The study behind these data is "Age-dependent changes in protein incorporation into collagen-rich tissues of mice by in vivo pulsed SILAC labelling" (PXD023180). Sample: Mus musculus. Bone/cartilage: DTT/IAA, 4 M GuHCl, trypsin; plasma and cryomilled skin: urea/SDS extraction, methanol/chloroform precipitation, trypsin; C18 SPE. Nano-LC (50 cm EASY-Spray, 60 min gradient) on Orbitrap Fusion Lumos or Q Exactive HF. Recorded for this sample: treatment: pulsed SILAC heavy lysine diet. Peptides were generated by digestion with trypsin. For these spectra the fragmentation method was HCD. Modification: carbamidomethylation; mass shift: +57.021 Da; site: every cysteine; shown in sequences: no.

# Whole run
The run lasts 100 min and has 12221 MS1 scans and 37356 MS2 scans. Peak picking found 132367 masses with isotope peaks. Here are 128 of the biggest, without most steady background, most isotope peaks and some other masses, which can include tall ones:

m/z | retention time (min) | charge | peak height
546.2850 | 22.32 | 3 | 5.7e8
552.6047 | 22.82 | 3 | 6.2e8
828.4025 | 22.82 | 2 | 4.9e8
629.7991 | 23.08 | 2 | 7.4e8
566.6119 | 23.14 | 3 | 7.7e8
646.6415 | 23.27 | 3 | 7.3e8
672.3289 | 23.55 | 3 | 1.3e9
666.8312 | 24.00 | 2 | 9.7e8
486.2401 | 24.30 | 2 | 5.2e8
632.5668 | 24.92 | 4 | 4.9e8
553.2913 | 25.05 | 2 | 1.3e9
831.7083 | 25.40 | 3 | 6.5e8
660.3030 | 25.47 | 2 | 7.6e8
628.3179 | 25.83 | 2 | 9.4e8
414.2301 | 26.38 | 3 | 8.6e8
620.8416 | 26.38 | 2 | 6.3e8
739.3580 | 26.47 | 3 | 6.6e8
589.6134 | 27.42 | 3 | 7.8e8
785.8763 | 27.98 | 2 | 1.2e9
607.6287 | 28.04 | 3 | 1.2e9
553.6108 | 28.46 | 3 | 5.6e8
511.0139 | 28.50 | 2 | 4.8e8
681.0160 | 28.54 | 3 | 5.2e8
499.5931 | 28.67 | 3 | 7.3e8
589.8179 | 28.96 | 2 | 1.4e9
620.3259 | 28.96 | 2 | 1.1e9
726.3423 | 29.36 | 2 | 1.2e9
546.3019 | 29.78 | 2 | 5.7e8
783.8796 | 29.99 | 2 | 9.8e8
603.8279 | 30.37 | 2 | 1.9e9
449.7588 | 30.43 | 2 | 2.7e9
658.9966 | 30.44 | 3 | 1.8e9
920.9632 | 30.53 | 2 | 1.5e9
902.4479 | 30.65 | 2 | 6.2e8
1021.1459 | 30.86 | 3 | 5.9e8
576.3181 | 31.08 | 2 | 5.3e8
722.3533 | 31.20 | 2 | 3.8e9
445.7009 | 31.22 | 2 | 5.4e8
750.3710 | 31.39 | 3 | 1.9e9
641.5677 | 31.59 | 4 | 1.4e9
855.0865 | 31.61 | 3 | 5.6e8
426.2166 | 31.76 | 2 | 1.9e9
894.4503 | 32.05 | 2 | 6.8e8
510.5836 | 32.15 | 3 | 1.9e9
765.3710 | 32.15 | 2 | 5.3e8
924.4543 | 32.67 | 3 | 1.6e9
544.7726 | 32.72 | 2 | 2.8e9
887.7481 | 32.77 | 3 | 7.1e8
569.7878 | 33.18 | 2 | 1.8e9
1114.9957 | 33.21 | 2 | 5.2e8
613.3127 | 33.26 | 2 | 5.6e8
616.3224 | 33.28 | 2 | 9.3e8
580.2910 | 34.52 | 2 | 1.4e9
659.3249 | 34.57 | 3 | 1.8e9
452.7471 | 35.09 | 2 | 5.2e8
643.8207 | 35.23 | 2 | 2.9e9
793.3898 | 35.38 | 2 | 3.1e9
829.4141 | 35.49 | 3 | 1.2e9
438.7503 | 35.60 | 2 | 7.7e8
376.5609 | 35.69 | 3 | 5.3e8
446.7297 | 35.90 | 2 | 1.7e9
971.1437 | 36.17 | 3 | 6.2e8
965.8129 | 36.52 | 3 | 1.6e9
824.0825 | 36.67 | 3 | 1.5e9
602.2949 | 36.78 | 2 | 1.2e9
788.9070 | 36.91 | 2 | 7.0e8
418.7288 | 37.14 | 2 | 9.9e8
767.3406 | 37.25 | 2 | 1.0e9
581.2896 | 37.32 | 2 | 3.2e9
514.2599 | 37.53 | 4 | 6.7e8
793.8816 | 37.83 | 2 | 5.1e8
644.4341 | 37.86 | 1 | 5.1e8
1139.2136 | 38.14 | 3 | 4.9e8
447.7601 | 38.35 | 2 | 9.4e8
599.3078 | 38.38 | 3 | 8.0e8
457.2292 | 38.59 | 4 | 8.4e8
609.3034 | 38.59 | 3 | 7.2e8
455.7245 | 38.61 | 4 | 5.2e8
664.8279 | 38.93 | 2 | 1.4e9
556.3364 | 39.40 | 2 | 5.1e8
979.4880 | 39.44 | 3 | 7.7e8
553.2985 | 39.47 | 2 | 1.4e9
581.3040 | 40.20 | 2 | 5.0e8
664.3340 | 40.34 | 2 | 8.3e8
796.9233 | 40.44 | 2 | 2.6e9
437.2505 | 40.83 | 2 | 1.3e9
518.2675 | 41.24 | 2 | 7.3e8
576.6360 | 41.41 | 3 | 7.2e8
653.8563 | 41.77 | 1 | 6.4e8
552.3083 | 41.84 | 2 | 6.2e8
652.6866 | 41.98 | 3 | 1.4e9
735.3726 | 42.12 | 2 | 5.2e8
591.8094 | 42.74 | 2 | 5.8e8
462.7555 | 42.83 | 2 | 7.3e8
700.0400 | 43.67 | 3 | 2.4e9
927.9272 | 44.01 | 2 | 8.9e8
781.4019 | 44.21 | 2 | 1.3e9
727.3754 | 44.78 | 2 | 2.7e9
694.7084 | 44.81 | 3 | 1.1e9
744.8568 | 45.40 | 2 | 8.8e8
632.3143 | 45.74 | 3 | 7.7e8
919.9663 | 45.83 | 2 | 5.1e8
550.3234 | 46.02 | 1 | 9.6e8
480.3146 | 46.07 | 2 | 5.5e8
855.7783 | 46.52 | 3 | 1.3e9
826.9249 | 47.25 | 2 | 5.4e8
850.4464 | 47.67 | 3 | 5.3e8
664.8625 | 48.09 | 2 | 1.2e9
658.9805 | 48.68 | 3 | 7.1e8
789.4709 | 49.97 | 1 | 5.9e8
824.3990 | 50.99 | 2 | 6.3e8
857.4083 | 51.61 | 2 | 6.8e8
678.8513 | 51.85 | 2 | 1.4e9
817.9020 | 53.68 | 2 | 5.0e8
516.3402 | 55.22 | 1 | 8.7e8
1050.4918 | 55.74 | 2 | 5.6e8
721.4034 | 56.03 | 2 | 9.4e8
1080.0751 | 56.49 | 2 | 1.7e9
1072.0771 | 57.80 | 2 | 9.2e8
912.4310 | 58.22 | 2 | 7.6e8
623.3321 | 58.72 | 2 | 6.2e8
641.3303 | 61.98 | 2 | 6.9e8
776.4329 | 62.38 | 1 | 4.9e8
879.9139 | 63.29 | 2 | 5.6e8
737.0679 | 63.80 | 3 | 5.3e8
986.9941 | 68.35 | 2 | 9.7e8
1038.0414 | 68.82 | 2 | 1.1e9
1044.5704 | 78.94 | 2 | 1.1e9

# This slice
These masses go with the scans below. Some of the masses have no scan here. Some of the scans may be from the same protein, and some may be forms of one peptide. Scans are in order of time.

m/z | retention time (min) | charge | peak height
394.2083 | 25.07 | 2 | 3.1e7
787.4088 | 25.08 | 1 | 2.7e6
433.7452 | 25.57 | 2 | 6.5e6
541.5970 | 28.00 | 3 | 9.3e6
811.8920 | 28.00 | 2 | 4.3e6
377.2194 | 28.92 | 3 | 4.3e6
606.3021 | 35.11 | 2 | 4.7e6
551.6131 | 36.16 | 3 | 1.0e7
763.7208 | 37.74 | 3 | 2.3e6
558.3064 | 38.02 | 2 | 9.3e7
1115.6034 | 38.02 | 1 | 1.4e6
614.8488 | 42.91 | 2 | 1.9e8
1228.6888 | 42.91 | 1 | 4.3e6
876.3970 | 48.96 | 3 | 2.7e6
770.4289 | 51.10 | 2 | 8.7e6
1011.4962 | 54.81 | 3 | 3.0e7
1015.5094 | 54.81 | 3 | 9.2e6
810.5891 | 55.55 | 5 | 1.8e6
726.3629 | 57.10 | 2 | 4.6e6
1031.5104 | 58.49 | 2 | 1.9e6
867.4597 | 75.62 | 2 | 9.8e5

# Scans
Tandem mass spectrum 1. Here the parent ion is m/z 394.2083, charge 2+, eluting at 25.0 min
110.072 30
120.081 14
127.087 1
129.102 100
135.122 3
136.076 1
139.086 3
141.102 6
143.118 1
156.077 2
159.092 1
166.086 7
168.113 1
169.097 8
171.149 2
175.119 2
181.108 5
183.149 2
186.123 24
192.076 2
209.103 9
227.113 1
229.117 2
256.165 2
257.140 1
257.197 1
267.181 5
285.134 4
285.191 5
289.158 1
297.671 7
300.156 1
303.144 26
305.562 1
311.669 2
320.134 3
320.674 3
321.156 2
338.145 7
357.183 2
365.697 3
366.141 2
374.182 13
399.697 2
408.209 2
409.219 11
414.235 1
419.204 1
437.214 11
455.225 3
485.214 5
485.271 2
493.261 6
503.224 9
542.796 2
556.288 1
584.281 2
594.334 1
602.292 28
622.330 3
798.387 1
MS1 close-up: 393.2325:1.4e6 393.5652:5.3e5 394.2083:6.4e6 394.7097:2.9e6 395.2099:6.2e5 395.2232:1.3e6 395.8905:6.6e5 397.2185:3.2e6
Peptide call: GKVEAHF
Reliability: 99%
Runners-up: none found
Peak annotations:
  110.072 Imm-H
  120.081 Imm-F
  166.086 y1
  168.113 b2-H2O
  169.097 b2-NH3
  181.108 internal AH-CO
  186.123 b2
  209.103 internal AH
  229.117 internal VE
  257.197 a3
  267.181 b3-H2O
  285.134 y2-H2O
  285.191 b3
  300.156 internal VEA
  303.144 y2
  311.669 b6^2+
  320.134 internal EAH-H2O
  338.145 internal EAH
  357.183 y6-NH3^2+
  365.697 y6^2+
  374.182 y3
  414.235 b4
  437.214 internal VEAH
  485.214 y4-H2O
  485.271 b5
  503.224 y4
  584.281 y5-H2O
  594.334 a6
  602.292 y5
  622.330 b6

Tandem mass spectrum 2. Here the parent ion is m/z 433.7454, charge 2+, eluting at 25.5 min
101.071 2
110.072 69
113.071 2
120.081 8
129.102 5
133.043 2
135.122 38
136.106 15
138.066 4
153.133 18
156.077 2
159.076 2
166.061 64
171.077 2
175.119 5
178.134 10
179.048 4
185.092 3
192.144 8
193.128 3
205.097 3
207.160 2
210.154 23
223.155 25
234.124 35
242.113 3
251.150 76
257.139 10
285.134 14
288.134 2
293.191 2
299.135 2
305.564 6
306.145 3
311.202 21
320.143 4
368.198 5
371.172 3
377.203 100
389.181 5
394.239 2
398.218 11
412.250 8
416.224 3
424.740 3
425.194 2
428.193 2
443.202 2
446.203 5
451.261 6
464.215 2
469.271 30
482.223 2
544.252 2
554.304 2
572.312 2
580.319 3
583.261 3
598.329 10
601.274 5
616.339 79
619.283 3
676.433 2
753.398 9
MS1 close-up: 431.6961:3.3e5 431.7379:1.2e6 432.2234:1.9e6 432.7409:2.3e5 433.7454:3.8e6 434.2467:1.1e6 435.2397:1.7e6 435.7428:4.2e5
Peptide call: IHFGTTGK[+6.0201]
Reliability: 99%
Runners-up: none found
Peak annotations:
  110.072 Imm-H
  120.081 Imm-F
  135.122 y1-H2O
  136.106 y1-NH3
  153.133 y1
  159.076 internal GT
  192.144 y2-H2O
  193.128 y2-NH3
  205.097 internal FG
  210.154 y2
  223.155 a2
  251.150 b2
  257.139 internal HF-CO
  285.134 internal HF
  288.134 internal FGT-H2O
  293.191 y3-H2O
  306.145 internal FGT
  311.202 y3
  368.198 y7-H2O^2+
  377.203 y7^2+
  394.239 y4-H2O
  398.218 b3
  412.250 y4
  424.740 parent-H2O^2+
  443.202 internal HFGT
  451.261 y5-H2O
  469.271 y5
  598.329 y6-H2O
  616.339 y6
  753.398 y7

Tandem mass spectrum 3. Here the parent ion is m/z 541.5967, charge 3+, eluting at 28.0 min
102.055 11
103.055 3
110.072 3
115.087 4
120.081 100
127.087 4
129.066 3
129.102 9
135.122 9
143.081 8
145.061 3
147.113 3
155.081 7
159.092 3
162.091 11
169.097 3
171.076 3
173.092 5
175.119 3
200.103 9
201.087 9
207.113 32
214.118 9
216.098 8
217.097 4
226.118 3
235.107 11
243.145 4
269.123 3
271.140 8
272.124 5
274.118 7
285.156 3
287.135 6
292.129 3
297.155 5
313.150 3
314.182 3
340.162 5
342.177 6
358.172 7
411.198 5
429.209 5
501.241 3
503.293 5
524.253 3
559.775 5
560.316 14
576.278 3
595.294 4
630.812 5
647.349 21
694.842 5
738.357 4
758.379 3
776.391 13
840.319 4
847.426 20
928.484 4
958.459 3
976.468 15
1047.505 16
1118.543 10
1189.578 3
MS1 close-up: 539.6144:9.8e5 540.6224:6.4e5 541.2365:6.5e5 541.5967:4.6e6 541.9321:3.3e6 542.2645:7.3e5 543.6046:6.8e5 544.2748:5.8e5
Peptide call: FSGAAAAAEAESGGGGGKK
Reliability: 99%
Runners-up: none found
Peak annotations:
  102.055 Imm-E
  115.087 internal AA-CO
  120.081 Imm-F
  129.066 internal GA
  129.102 y1-H2O
  143.081 internal AA
  145.061 internal SG
  147.113 y1
  173.092 internal AE-CO
  200.103 internal GAA
  201.087 internal AE
  207.113 a2
  214.118 internal AAA
  216.098 internal SGA
  217.097 b2-H2O
  235.107 b2
  243.145 internal GGK
  271.140 internal GAAA
  272.124 internal AAE
  274.118 b3-H2O
  285.156 internal AAAA
  287.135 internal SGAA
  292.129 b3
  503.293 y6
  524.253 y12^2+
  559.775 y13^2+
  560.316 y7
  576.278 b7
  595.294 y14^2+
  630.812 y15^2+
  647.349 y8
  694.842 y17^2+
  738.357 y18^2+
  758.379 y9-H2O
  776.391 y9
  847.426 y10
  958.459 y11-H2O
  976.468 y11
  1047.505 y12
  1118.543 y13
  1189.578 y14

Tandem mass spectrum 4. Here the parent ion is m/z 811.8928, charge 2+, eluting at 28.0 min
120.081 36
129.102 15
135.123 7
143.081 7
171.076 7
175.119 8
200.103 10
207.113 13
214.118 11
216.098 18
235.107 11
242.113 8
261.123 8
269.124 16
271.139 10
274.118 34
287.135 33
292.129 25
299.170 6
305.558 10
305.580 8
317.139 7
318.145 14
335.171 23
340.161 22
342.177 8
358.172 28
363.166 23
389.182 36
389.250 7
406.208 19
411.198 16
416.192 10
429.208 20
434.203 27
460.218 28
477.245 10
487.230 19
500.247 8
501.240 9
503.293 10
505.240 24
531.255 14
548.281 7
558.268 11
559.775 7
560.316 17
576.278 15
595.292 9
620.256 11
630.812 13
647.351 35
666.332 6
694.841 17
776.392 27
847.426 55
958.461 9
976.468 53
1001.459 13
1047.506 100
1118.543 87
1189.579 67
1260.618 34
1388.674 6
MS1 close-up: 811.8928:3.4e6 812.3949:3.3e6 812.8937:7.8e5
Same neutral mass as scan 3, in a different charge state and at about the same time. Recurring here: scan 3's y11, y12, y13, y13^2+, y14, y14^2+, y15^2+ and y17^2+.
Peptide call: FSGAAAAAEAESGGGGGKK
Reliability: 99%
Runners-up: none found
Peak annotations:
  120.081 Imm-F
  129.102 y1-H2O
  143.081 internal AA
  200.103 internal GAA
  207.113 a2
  214.118 internal AAA
  216.098 internal SGA
  235.107 b2
  271.139 internal GAAA
  274.118 b3-H2O
  287.135 internal SGAA
  292.129 b3
  335.171 a4
  363.166 b4
  389.250 y4
  406.208 a5
  416.192 b5-H2O
  434.203 b5
  477.245 a6
  487.230 b6-H2O
  503.293 y6
  505.240 b6
  548.281 a7
  558.268 b7-H2O
  559.775 y13^2+
  560.316 y7
  576.278 b7
  595.292 y14^2+
  630.812 y15^2+
  647.351 y8
  666.332 y16^2+
  694.841 y17^2+
  776.392 y9
  847.426 y10
  958.461 y11-H2O
  976.468 y11
  1047.506 y12
  1118.543 y13
  1189.579 y14
  1260.618 y15
  1388.674 y17

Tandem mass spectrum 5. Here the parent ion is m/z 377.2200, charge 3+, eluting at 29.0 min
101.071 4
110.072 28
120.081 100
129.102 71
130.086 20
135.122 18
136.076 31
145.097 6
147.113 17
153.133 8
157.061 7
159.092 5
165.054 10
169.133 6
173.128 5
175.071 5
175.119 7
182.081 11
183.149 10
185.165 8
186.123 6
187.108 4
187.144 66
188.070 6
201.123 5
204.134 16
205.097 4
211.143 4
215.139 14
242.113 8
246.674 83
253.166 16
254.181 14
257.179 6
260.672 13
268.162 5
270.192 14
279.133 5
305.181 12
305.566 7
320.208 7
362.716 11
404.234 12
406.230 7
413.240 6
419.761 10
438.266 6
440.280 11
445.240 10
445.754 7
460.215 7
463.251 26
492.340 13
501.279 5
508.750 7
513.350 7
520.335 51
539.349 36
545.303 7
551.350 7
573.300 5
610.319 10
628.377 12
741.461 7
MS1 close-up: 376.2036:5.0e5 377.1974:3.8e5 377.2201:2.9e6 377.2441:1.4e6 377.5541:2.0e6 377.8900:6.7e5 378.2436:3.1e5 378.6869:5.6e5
Peptide call: IRIHFGTTGK
Reliability: 99%
Runners-up: none found
Peak annotations:
  110.072 Imm-H
  120.081 Imm-F
  129.102 y1-H2O
  130.086 y1-NH3
  147.113 y1
  186.123 y2-H2O
  187.108 y2-NH3
  204.134 y2
  253.166 b2-NH3
  260.672 b4^2+
  270.192 b2
  305.181 y3
  362.716 b6^2+
  404.234 b7-H2O^2+
  406.230 y4
  413.240 b7^2+
  445.240 y5-H2O
  463.251 y5
  492.340 a4
  520.335 b4
  610.319 y6

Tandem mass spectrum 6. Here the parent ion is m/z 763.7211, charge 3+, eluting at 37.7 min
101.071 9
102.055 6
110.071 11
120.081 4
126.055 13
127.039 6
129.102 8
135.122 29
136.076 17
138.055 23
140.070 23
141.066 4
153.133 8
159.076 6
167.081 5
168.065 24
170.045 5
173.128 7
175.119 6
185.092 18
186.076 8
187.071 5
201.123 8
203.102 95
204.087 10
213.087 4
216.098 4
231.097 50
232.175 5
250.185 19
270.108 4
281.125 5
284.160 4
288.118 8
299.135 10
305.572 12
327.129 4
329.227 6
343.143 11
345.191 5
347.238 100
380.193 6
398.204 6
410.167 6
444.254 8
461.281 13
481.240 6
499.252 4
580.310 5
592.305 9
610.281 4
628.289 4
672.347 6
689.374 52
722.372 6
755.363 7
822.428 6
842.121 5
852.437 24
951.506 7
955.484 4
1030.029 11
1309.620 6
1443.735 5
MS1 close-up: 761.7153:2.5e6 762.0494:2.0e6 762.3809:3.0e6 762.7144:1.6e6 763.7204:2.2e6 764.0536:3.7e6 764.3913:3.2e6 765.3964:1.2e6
Peptide call: TEGGTTVTVK[+6.0201]DDQVYPMNPPK[+6.0201]
Reliability: 99%
Runners-up: none found
Peak annotations:
  101.071 Imm-Q
  102.055 Imm-E
  135.122 y1-H2O
  136.076 Imm-Y
  141.066 internal GT-H2O
  153.133 y1
  159.076 internal GT
  173.128 internal TV-CO
  187.071 internal EG
  201.123 internal TV
  203.102 a2
  213.087 b2-H2O
  216.098 internal GGT
  231.097 b2
  232.175 y2-H2O
  250.185 y2
  270.108 b3-H2O
  288.118 b3
  327.129 b4-H2O
  329.227 y3-H2O
  343.143 internal PMN
  345.191 y6^2+
  347.238 y3
  444.254 y4-NH3
  461.281 y4
  628.289 b7-H2O
  672.347 y6-NH3
  689.374 y6
  722.372 y12^2+
  822.428 y14^2+
  852.437 y7
  951.506 y8
  1030.029 y19^2+
  1309.620 y11
  1443.735 y12

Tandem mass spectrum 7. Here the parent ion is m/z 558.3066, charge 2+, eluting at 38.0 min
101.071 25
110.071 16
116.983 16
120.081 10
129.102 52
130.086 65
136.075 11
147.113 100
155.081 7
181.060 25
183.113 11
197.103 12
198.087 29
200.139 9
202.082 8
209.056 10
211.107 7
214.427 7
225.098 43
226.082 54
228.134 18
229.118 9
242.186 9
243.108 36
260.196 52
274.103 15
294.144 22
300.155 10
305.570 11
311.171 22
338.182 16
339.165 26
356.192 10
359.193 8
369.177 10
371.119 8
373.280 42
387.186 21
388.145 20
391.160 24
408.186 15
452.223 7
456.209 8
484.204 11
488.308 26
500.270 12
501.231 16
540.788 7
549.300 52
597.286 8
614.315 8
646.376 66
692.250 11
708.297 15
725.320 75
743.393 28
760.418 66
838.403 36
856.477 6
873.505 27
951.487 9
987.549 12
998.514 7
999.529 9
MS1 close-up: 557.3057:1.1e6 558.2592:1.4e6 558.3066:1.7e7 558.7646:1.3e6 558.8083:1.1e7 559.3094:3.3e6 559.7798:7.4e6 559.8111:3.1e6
Peptide call: QNLNSADLLK
Reliability: 99%
Runners-up: none found
Peak annotations:
  101.071 a1
  129.102 y1-H2O
  130.086 y1-NH3
  147.113 y1
  200.139 internal NL-CO
  202.082 internal NS
  225.098 b2-H2O
  226.082 b2-NH3
  228.134 internal NL
  229.118 internal DL
  242.186 y2-H2O
  243.108 b2
  260.196 y2
  274.103 internal SAD
  300.155 internal ADL
  338.182 b3-H2O
  339.165 b3-NH3
  356.192 b3
  373.280 y3
  387.186 internal SADL
  388.145 internal NSAD
  452.223 b4-H2O
  488.308 y4
  549.300 parent-H2O^2+
  646.376 y6
  725.320 b7-H2O
  743.393 y7-NH3
  760.418 y7
  838.403 b8-H2O
  856.477 y8-NH3
  873.505 y8
  951.487 b9-H2O
  987.549 y9

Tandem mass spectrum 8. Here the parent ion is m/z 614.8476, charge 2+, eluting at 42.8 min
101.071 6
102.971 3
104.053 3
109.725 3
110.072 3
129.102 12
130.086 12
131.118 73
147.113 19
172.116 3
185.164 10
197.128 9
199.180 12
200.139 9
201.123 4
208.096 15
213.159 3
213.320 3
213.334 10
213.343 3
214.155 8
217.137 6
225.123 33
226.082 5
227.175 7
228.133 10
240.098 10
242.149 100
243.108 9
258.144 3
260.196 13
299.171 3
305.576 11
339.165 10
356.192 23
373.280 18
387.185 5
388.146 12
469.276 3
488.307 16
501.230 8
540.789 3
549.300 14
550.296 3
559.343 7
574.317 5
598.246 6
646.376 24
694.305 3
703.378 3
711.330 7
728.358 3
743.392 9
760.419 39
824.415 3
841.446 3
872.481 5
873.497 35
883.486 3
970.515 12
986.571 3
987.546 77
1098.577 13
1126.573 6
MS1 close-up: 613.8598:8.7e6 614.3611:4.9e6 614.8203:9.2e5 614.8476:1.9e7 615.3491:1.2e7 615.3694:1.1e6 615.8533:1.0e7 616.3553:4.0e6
Relative to scan 7, this peptide measures about 113.08 Da heavier. The peaks in common include that scan's y1, y2, y3, y4, y6, y7, y8 and y9. Shifted by that mass: that scan's b2 to 356.192 (b3 here), b3 to 469.276 (b4 here).
Peptide call: LQNLNSADLLK
Reliability: 99%
Runners-up: none found
Peak annotations:
  101.071 Imm-Q
  129.102 y1-H2O
  130.086 y1-NH3
  147.113 y1
  199.180 internal LL-CO
  200.139 internal NL-CO
  214.155 a2
  225.123 b2-NH3
  227.175 internal LL
  228.133 internal NL
  242.149 b2
  243.108 internal QN
  260.196 y2
  339.165 b3-NH3
  356.192 b3
  373.280 y3
  387.185 internal SADL
  388.146 internal NSAD
  469.276 b4
  488.307 y4
  549.300 y10-H2O^2+
  559.343 y5
  646.376 y6
  743.392 y7-NH3
  760.419 y7
  873.497 y8
  970.515 y9-NH3
  987.546 y9
  1098.577 y10-NH3

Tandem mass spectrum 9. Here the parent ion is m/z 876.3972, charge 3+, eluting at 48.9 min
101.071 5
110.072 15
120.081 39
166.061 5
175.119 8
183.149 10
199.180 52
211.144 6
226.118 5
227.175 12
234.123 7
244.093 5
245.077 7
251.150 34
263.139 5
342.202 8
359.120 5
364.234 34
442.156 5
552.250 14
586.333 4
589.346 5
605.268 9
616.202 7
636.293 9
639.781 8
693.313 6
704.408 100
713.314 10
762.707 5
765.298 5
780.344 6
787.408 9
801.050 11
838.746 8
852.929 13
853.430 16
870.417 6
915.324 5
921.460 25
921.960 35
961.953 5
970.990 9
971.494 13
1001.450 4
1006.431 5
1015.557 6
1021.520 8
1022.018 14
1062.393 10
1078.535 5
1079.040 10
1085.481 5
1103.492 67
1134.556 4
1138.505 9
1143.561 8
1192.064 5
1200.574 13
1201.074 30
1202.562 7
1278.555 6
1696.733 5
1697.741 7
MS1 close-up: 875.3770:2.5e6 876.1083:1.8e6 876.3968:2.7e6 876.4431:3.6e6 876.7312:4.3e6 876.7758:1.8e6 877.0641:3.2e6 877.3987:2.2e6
Peptide call: IHIPQCDDQGNFVPLQCHGSTGF
Reliability: 90%
Runners-up: none found
Peak annotations:
  101.071 Imm-Q
  110.072 Imm-H
  120.081 Imm-F
  251.150 b2
  359.120 internal DDQ
  364.234 b3
  552.250 y10^2+
  589.346 b5
  605.268 y6
  616.202 internal PQCDD
  636.293 internal PLQCH
  639.781 b11^2+
  693.313 internal PLQCHG
  713.314 b12^2+
  765.298 y7
  1006.431 y9
  1085.481 y10-H2O
  1103.492 y10
  1202.562 y11
  1278.555 b11

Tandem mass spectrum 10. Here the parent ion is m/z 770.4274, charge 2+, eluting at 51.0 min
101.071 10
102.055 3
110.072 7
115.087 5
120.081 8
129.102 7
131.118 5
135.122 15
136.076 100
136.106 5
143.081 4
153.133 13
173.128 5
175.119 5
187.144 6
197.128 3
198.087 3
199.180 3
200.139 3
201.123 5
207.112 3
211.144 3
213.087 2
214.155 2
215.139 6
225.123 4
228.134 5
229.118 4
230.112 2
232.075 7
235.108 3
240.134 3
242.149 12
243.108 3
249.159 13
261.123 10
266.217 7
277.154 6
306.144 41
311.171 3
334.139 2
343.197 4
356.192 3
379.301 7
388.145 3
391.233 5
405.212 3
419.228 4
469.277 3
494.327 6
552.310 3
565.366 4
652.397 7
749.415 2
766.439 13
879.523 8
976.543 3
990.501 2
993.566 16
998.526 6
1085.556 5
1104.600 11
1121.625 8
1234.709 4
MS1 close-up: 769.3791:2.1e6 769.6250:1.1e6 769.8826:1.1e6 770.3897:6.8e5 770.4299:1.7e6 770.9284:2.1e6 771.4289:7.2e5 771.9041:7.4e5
Peptide call: AAYLQNLNSADLLK[+6.0201]
Reliability: 99%
Runners-up: none found
Peak annotations:
  101.071 Imm-Q
  115.087 a2
  135.122 y1-H2O
  136.076 Imm-Y
  136.106 y1-NH3
  143.081 b2
  153.133 y1
  200.139 internal NL-CO
  201.123 internal DL-CO
  207.112 internal AY-CO
  214.155 internal LQ-CO
  228.134 internal NL
  229.118 internal DL
  235.108 internal AY
  242.149 internal LQ
  243.108 internal QN
  249.159 internal YL-CO
  266.217 y2
  277.154 internal YL
  306.144 b3
  356.192 internal LQN
  379.301 y3
  388.145 internal NSAD
  391.233 a4
  405.212 internal YLQ
  419.228 b4
  469.277 internal LQNL
  494.327 y4
  552.310 y10-H2O^2+
  565.366 y5
  652.397 y6
  749.415 y7-NH3
  766.439 y7
  879.523 y8
  976.543 y9-NH3
  993.566 y9
  1104.600 y10-NH3
  1121.625 y10
  1234.709 y11

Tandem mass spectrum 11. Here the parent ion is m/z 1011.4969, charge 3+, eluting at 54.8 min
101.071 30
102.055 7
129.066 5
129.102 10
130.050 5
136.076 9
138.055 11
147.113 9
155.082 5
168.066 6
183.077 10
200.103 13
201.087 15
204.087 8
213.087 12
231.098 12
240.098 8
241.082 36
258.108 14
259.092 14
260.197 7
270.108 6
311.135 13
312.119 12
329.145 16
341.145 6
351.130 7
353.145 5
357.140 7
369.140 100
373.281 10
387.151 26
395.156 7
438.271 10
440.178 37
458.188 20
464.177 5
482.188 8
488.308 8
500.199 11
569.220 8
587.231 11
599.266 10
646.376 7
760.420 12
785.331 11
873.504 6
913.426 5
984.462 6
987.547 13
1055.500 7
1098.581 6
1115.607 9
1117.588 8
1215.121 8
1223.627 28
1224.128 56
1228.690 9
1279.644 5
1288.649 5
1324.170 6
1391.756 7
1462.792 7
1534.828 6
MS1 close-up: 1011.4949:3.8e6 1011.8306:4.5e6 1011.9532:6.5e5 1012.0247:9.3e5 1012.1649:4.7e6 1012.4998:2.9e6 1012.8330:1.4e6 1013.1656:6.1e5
Relative to scan 8, this peptide measures about 1803.79 Da heavier. Recurring here: that scan's y1, y2, y3, y4, y6, y7, y8 and y9.
Peptide call: EEQAEPDGTEVADKAAYLQNLNSADLLK
Reliability: 99%
Runners-up: none found
Peak annotations:
  101.071 Imm-Q
  102.055 a1
  129.102 y1-H2O
  136.076 Imm-Y
  147.113 y1
  183.077 internal AE-H2O
  200.103 internal QA
  201.087 internal AE
  213.087 internal PD
  231.098 a2
  240.098 internal EQ-H2O
  241.082 b2-H2O
  258.108 internal EQ
  259.092 b2
  260.197 y2
  270.108 internal PDG
  311.135 internal EQA-H2O
  329.145 internal EQA
  369.140 b3-H2O
  373.281 y3
  387.151 b3
  440.178 b4-H2O
  458.188 b4
  488.308 y4
  500.199 internal PDGTE
  569.220 b5-H2O
  587.231 b5
  599.266 internal PDGTEV
  646.376 y6
  760.420 y7
  873.504 y8
  987.547 y9
  1098.581 y10-NH3
  1115.607 y10
  1117.588 y21^2+
  1215.121 y23-NH3^2+
  1223.627 y23^2+
  1224.128 y23^2+ isotope
  1228.690 y11
  1279.644 y24-NH3^2+
  1391.756 y12
  1462.792 y13

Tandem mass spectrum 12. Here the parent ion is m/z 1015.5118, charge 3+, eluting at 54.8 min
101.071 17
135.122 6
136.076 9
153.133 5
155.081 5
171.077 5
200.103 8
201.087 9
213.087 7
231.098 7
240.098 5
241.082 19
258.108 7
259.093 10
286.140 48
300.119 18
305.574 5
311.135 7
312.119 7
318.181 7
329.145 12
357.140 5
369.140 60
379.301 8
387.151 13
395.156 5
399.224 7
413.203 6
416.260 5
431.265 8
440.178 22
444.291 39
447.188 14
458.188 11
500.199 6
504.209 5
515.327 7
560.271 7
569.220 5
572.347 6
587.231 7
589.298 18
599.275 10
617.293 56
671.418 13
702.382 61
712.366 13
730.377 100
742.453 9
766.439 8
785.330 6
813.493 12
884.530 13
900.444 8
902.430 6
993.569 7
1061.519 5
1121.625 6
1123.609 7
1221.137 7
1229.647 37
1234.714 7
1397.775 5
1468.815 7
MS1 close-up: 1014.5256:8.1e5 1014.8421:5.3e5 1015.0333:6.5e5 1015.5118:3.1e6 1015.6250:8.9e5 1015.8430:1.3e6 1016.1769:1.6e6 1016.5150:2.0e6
Compared with scan 11, the neutral mass is about 12.04 Da heavier. The peaks in common include scan 11's b2, b3, b4 and b5. Moved by the same mass, divided by the ion's charge: scan 11's y21^2+ to 1123.609, y23^2+ to 1229.647.
Peptide call: EEQAEPDGTEVADK[+6.0201]AAYLQNLNSADLLK[+6.0201]
Reliability: 90%
Runners-up: none found
Peak annotations:
  101.071 Imm-Q
  135.122 y1-H2O
  136.076 Imm-Y
  153.133 y1
  231.098 a2
  241.082 b2-H2O
  259.093 b2
  286.140 internal VAD
  311.135 internal EQA-H2O
  329.145 internal EQA
  369.140 b3-H2O
  379.301 y3
  387.151 b3
  431.265 y8-H2O^2+
  440.178 b4-H2O
  458.188 b4
  500.199 internal PDGTE
  569.220 b5-H2O
  587.231 b5
  766.439 y7
  993.569 y9
  1121.625 y10
  1123.609 y21^2+
  1221.137 y23-NH3^2+
  1229.647 y23^2+
  1234.714 y11
  1397.775 y12
  1468.815 y13

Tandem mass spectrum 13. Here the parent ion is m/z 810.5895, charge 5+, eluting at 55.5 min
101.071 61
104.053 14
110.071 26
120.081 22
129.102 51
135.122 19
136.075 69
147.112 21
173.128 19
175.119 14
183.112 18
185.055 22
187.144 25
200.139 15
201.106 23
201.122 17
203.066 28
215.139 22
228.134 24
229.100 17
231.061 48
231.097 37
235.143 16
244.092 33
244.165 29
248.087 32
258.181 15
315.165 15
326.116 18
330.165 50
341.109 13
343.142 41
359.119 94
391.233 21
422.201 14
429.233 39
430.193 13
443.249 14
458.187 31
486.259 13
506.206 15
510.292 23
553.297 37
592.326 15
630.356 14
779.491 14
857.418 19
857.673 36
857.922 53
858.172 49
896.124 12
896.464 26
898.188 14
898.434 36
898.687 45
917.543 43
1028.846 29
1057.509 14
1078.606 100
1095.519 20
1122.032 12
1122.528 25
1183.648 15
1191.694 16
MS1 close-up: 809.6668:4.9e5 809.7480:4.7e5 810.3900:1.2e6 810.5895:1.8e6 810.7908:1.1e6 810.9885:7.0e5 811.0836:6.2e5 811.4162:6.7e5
Peptide call: DDQVYPMNPPKYDKIEDMAMMTHLHEPAVLYNLK picked at isotope +2
Reliability: 80%
Runners-up: DDQVYPMN[+0.9840]PPKYDKIEDMAMMTHLHEPAVLYNLK picked at isotope +1 - 5%
Peak annotations under the best match:
  101.071 Imm-Q
  104.053 Imm-M
  110.071 Imm-H
  129.102 y1-H2O
  136.075 Imm-Y
  147.112 y1
  203.066 a2
  231.061 b2
  341.109 b3-H2O
  343.142 internal PMN
  359.119 b3
  430.193 a4
  458.187 b4
  506.206 internal YPMN
  592.326 y10^2+
  917.543 y8
  1028.846 y26^3+
  1057.509 y18^2+
  1122.032 y19^2+
  1122.528 y19^2+ isotope
  1183.648 y10

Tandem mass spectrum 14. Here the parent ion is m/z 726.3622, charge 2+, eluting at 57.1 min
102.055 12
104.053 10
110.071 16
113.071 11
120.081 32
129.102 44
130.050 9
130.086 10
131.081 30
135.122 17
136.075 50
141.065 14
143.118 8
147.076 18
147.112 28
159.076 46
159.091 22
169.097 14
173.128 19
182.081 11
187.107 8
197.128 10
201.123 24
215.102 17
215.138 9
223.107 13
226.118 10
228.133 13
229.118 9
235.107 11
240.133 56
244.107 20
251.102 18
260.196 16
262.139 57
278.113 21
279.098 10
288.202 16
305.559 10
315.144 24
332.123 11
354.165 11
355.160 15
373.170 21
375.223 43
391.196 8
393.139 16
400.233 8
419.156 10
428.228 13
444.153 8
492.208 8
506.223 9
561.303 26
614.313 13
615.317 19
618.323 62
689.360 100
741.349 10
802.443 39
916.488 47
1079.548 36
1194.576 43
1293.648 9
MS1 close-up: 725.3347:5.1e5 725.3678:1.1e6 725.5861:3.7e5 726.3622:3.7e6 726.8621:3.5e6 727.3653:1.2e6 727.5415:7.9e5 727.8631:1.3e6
Peptide call: GTVDYNIAGWLDK
Reliability: 99%
Runners-up: none found
Peak annotations:
  129.102 y1-H2O
  130.086 y1-NH3
  131.081 a2
  136.075 Imm-Y
  141.065 b2-H2O
  147.112 y1
  159.076 b2
  159.091 Imm-W
  173.128 internal TV-CO
  187.107 internal VD-CO
  201.123 internal TV
  215.102 internal VD
  228.133 internal NI
  229.118 internal LD
  240.133 b3-H2O
  244.107 internal GW
  251.102 internal DY-CO
  262.139 y2
  278.113 internal YN
  279.098 internal DY
  315.144 internal AGW
  355.160 b4-H2O
  373.170 b4
  375.223 y3
  391.196 internal YNI
  393.139 internal DYN
  428.228 internal IAGW
  492.208 internal VDYN
  506.223 internal DYNI
  561.303 y4
  618.323 y5
  689.360 y6
  802.443 y7
  916.488 y8
  1079.548 y9
  1194.576 y10
  1293.648 y11

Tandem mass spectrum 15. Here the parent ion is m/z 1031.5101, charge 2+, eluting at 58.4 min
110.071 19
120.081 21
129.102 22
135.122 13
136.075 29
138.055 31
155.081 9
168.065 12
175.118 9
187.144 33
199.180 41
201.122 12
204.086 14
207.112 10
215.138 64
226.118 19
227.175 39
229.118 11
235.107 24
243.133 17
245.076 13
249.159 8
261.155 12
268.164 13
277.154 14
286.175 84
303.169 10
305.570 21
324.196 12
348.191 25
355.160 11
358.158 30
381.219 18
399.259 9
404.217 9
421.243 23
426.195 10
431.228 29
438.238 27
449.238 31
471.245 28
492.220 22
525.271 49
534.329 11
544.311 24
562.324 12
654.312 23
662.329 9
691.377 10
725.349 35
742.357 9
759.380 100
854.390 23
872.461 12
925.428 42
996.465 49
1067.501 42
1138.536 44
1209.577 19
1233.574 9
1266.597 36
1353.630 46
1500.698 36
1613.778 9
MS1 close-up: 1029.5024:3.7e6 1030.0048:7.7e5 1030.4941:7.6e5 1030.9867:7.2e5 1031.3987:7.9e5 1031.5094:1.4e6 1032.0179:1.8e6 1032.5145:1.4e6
Peptide call: TLAYLFSGAAAAAEAESGGGGGK[+6.0201]
Reliability: 99%
Runners-up: none found
Peak annotations:
  120.081 Imm-F
  135.122 y1-H2O
  136.075 Imm-Y
  187.144 a2
  207.112 internal AY-CO
  215.138 b2
  235.107 internal AY
  249.159 internal YL-CO
  268.164 b3-H2O
  277.154 internal YL
  286.175 b3
  324.196 y4
  348.191 internal LAY
  381.219 y5
  421.243 a4
  431.228 b4-H2O
  438.238 y6
  449.238 b4
  525.271 y7
  534.329 a5
  544.311 b5-H2O
  562.324 b5
  654.312 y8
  691.377 b6-H2O
  725.349 y9
  854.390 y10
  925.428 y11
  996.465 y12
  1067.501 y13
  1138.536 y14
  1209.577 y15
  1266.597 y16
  1353.630 y17
  1500.698 y18
  1613.778 y19

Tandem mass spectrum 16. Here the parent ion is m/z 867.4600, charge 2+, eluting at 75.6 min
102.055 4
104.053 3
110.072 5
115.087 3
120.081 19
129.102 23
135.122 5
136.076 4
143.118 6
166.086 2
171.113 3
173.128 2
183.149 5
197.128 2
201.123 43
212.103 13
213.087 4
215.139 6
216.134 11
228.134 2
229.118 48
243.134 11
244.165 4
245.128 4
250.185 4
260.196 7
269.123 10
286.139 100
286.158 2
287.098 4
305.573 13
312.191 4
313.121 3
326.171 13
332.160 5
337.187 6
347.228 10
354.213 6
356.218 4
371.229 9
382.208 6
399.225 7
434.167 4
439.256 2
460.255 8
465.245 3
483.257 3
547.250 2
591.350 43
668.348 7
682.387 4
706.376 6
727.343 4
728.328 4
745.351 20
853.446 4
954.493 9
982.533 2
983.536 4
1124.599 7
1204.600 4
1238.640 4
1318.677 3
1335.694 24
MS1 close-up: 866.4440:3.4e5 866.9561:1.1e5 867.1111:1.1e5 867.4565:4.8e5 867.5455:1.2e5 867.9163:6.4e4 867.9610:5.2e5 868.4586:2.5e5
Peptide call: DIGLPNGLTFDPFSKL
Reliability: 99%
Runners-up: none found
Peak annotations:
  120.081 Imm-F
  143.118 internal IG-CO
  171.113 internal IG
  197.128 internal LT-H2O
  201.123 a2
  212.103 internal PN
  213.087 internal DP
  215.139 internal LT
  216.134 internal SK
  229.118 b2
  245.128 internal PF
  260.196 y2
  269.123 internal PNG
  286.139 b3
  332.160 internal PFS
  347.228 y3
  371.229 a4
  382.208 internal GLPN
  399.225 b4
  460.255 internal PFSK
  483.257 internal PNGLT
  591.350 y5
  668.348 y12^2+
  706.376 y6
  853.446 y7
  954.493 y8
  1124.599 y10
  1238.640 y11
  1318.677 y12-NH3
  1335.694 y12

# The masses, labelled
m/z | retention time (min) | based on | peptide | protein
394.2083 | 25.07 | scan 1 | GKVEAHF | Myh1
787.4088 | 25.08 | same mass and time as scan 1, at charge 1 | GKVEAHF | Myh1
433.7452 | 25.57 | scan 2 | IHFGTTGK[+6.0201] | Myh1 (or a close relative)
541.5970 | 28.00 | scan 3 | FSGAAAAAEAESGGGGGKK | Myh1
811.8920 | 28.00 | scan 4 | FSGAAAAAEAESGGGGGKK | Myh1
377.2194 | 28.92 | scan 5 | IRIHFGTTGK | Myh1 (or a close relative)
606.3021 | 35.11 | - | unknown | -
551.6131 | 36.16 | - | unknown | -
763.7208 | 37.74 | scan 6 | TEGGTTVTVK[+6.0201]DDQVYPMNPPK[+6.0201] | Myh1
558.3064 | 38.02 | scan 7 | QNLNSADLLK | Myh1
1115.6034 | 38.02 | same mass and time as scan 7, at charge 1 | QNLNSADLLK | Myh1
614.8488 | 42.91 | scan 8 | LQNLNSADLLK | Myh1
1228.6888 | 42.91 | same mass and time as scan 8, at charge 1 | LQNLNSADLLK | Myh1
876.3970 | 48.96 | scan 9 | IHIPQCDDQGNFVPLQCHGSTGF | Nid2
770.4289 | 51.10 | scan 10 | AAYLQNLNSADLLK[+6.0201] | Myh1
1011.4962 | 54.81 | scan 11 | EEQAEPDGTEVADKAAYLQNLNSADLLK | Myh1
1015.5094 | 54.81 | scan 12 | EEQAEPDGTEVADK[+6.0201]AAYLQNLNSADLLK[+6.0201] | Myh1
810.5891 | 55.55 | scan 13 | DDQVYPMNPPKYDKIEDMAMMTHLHEPAVLYNLK picked at isotope +2 (uncertain) | Myh1
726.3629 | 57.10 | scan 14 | GTVDYNIAGWLDK | Myh1
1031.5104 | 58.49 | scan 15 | TLAYLFSGAAAAAEAESGGGGGK[+6.0201] | Myh1
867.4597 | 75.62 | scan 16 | DIGLPNGLTFDPFSKL | Nid2

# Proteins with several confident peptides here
- Scans 1, 2, 3, 4, 5, 6, 7, 8, 10, 11, 12, 13, 14 and 15: 12 peptides of Myosin-1 (Myh1, Q5SX40). These scans cover residues 64-107, 251-260, 373-400, 574-580, 587-599 and 619-642 of its 1942 residues. 2 of the peptides could also come from a close relative.
- Scans 9 and 16: 2 peptides of Nidogen-2 (Nid2, O88322). These scans cover residues 986-1008 and 1300-1315 of its 1403 residues.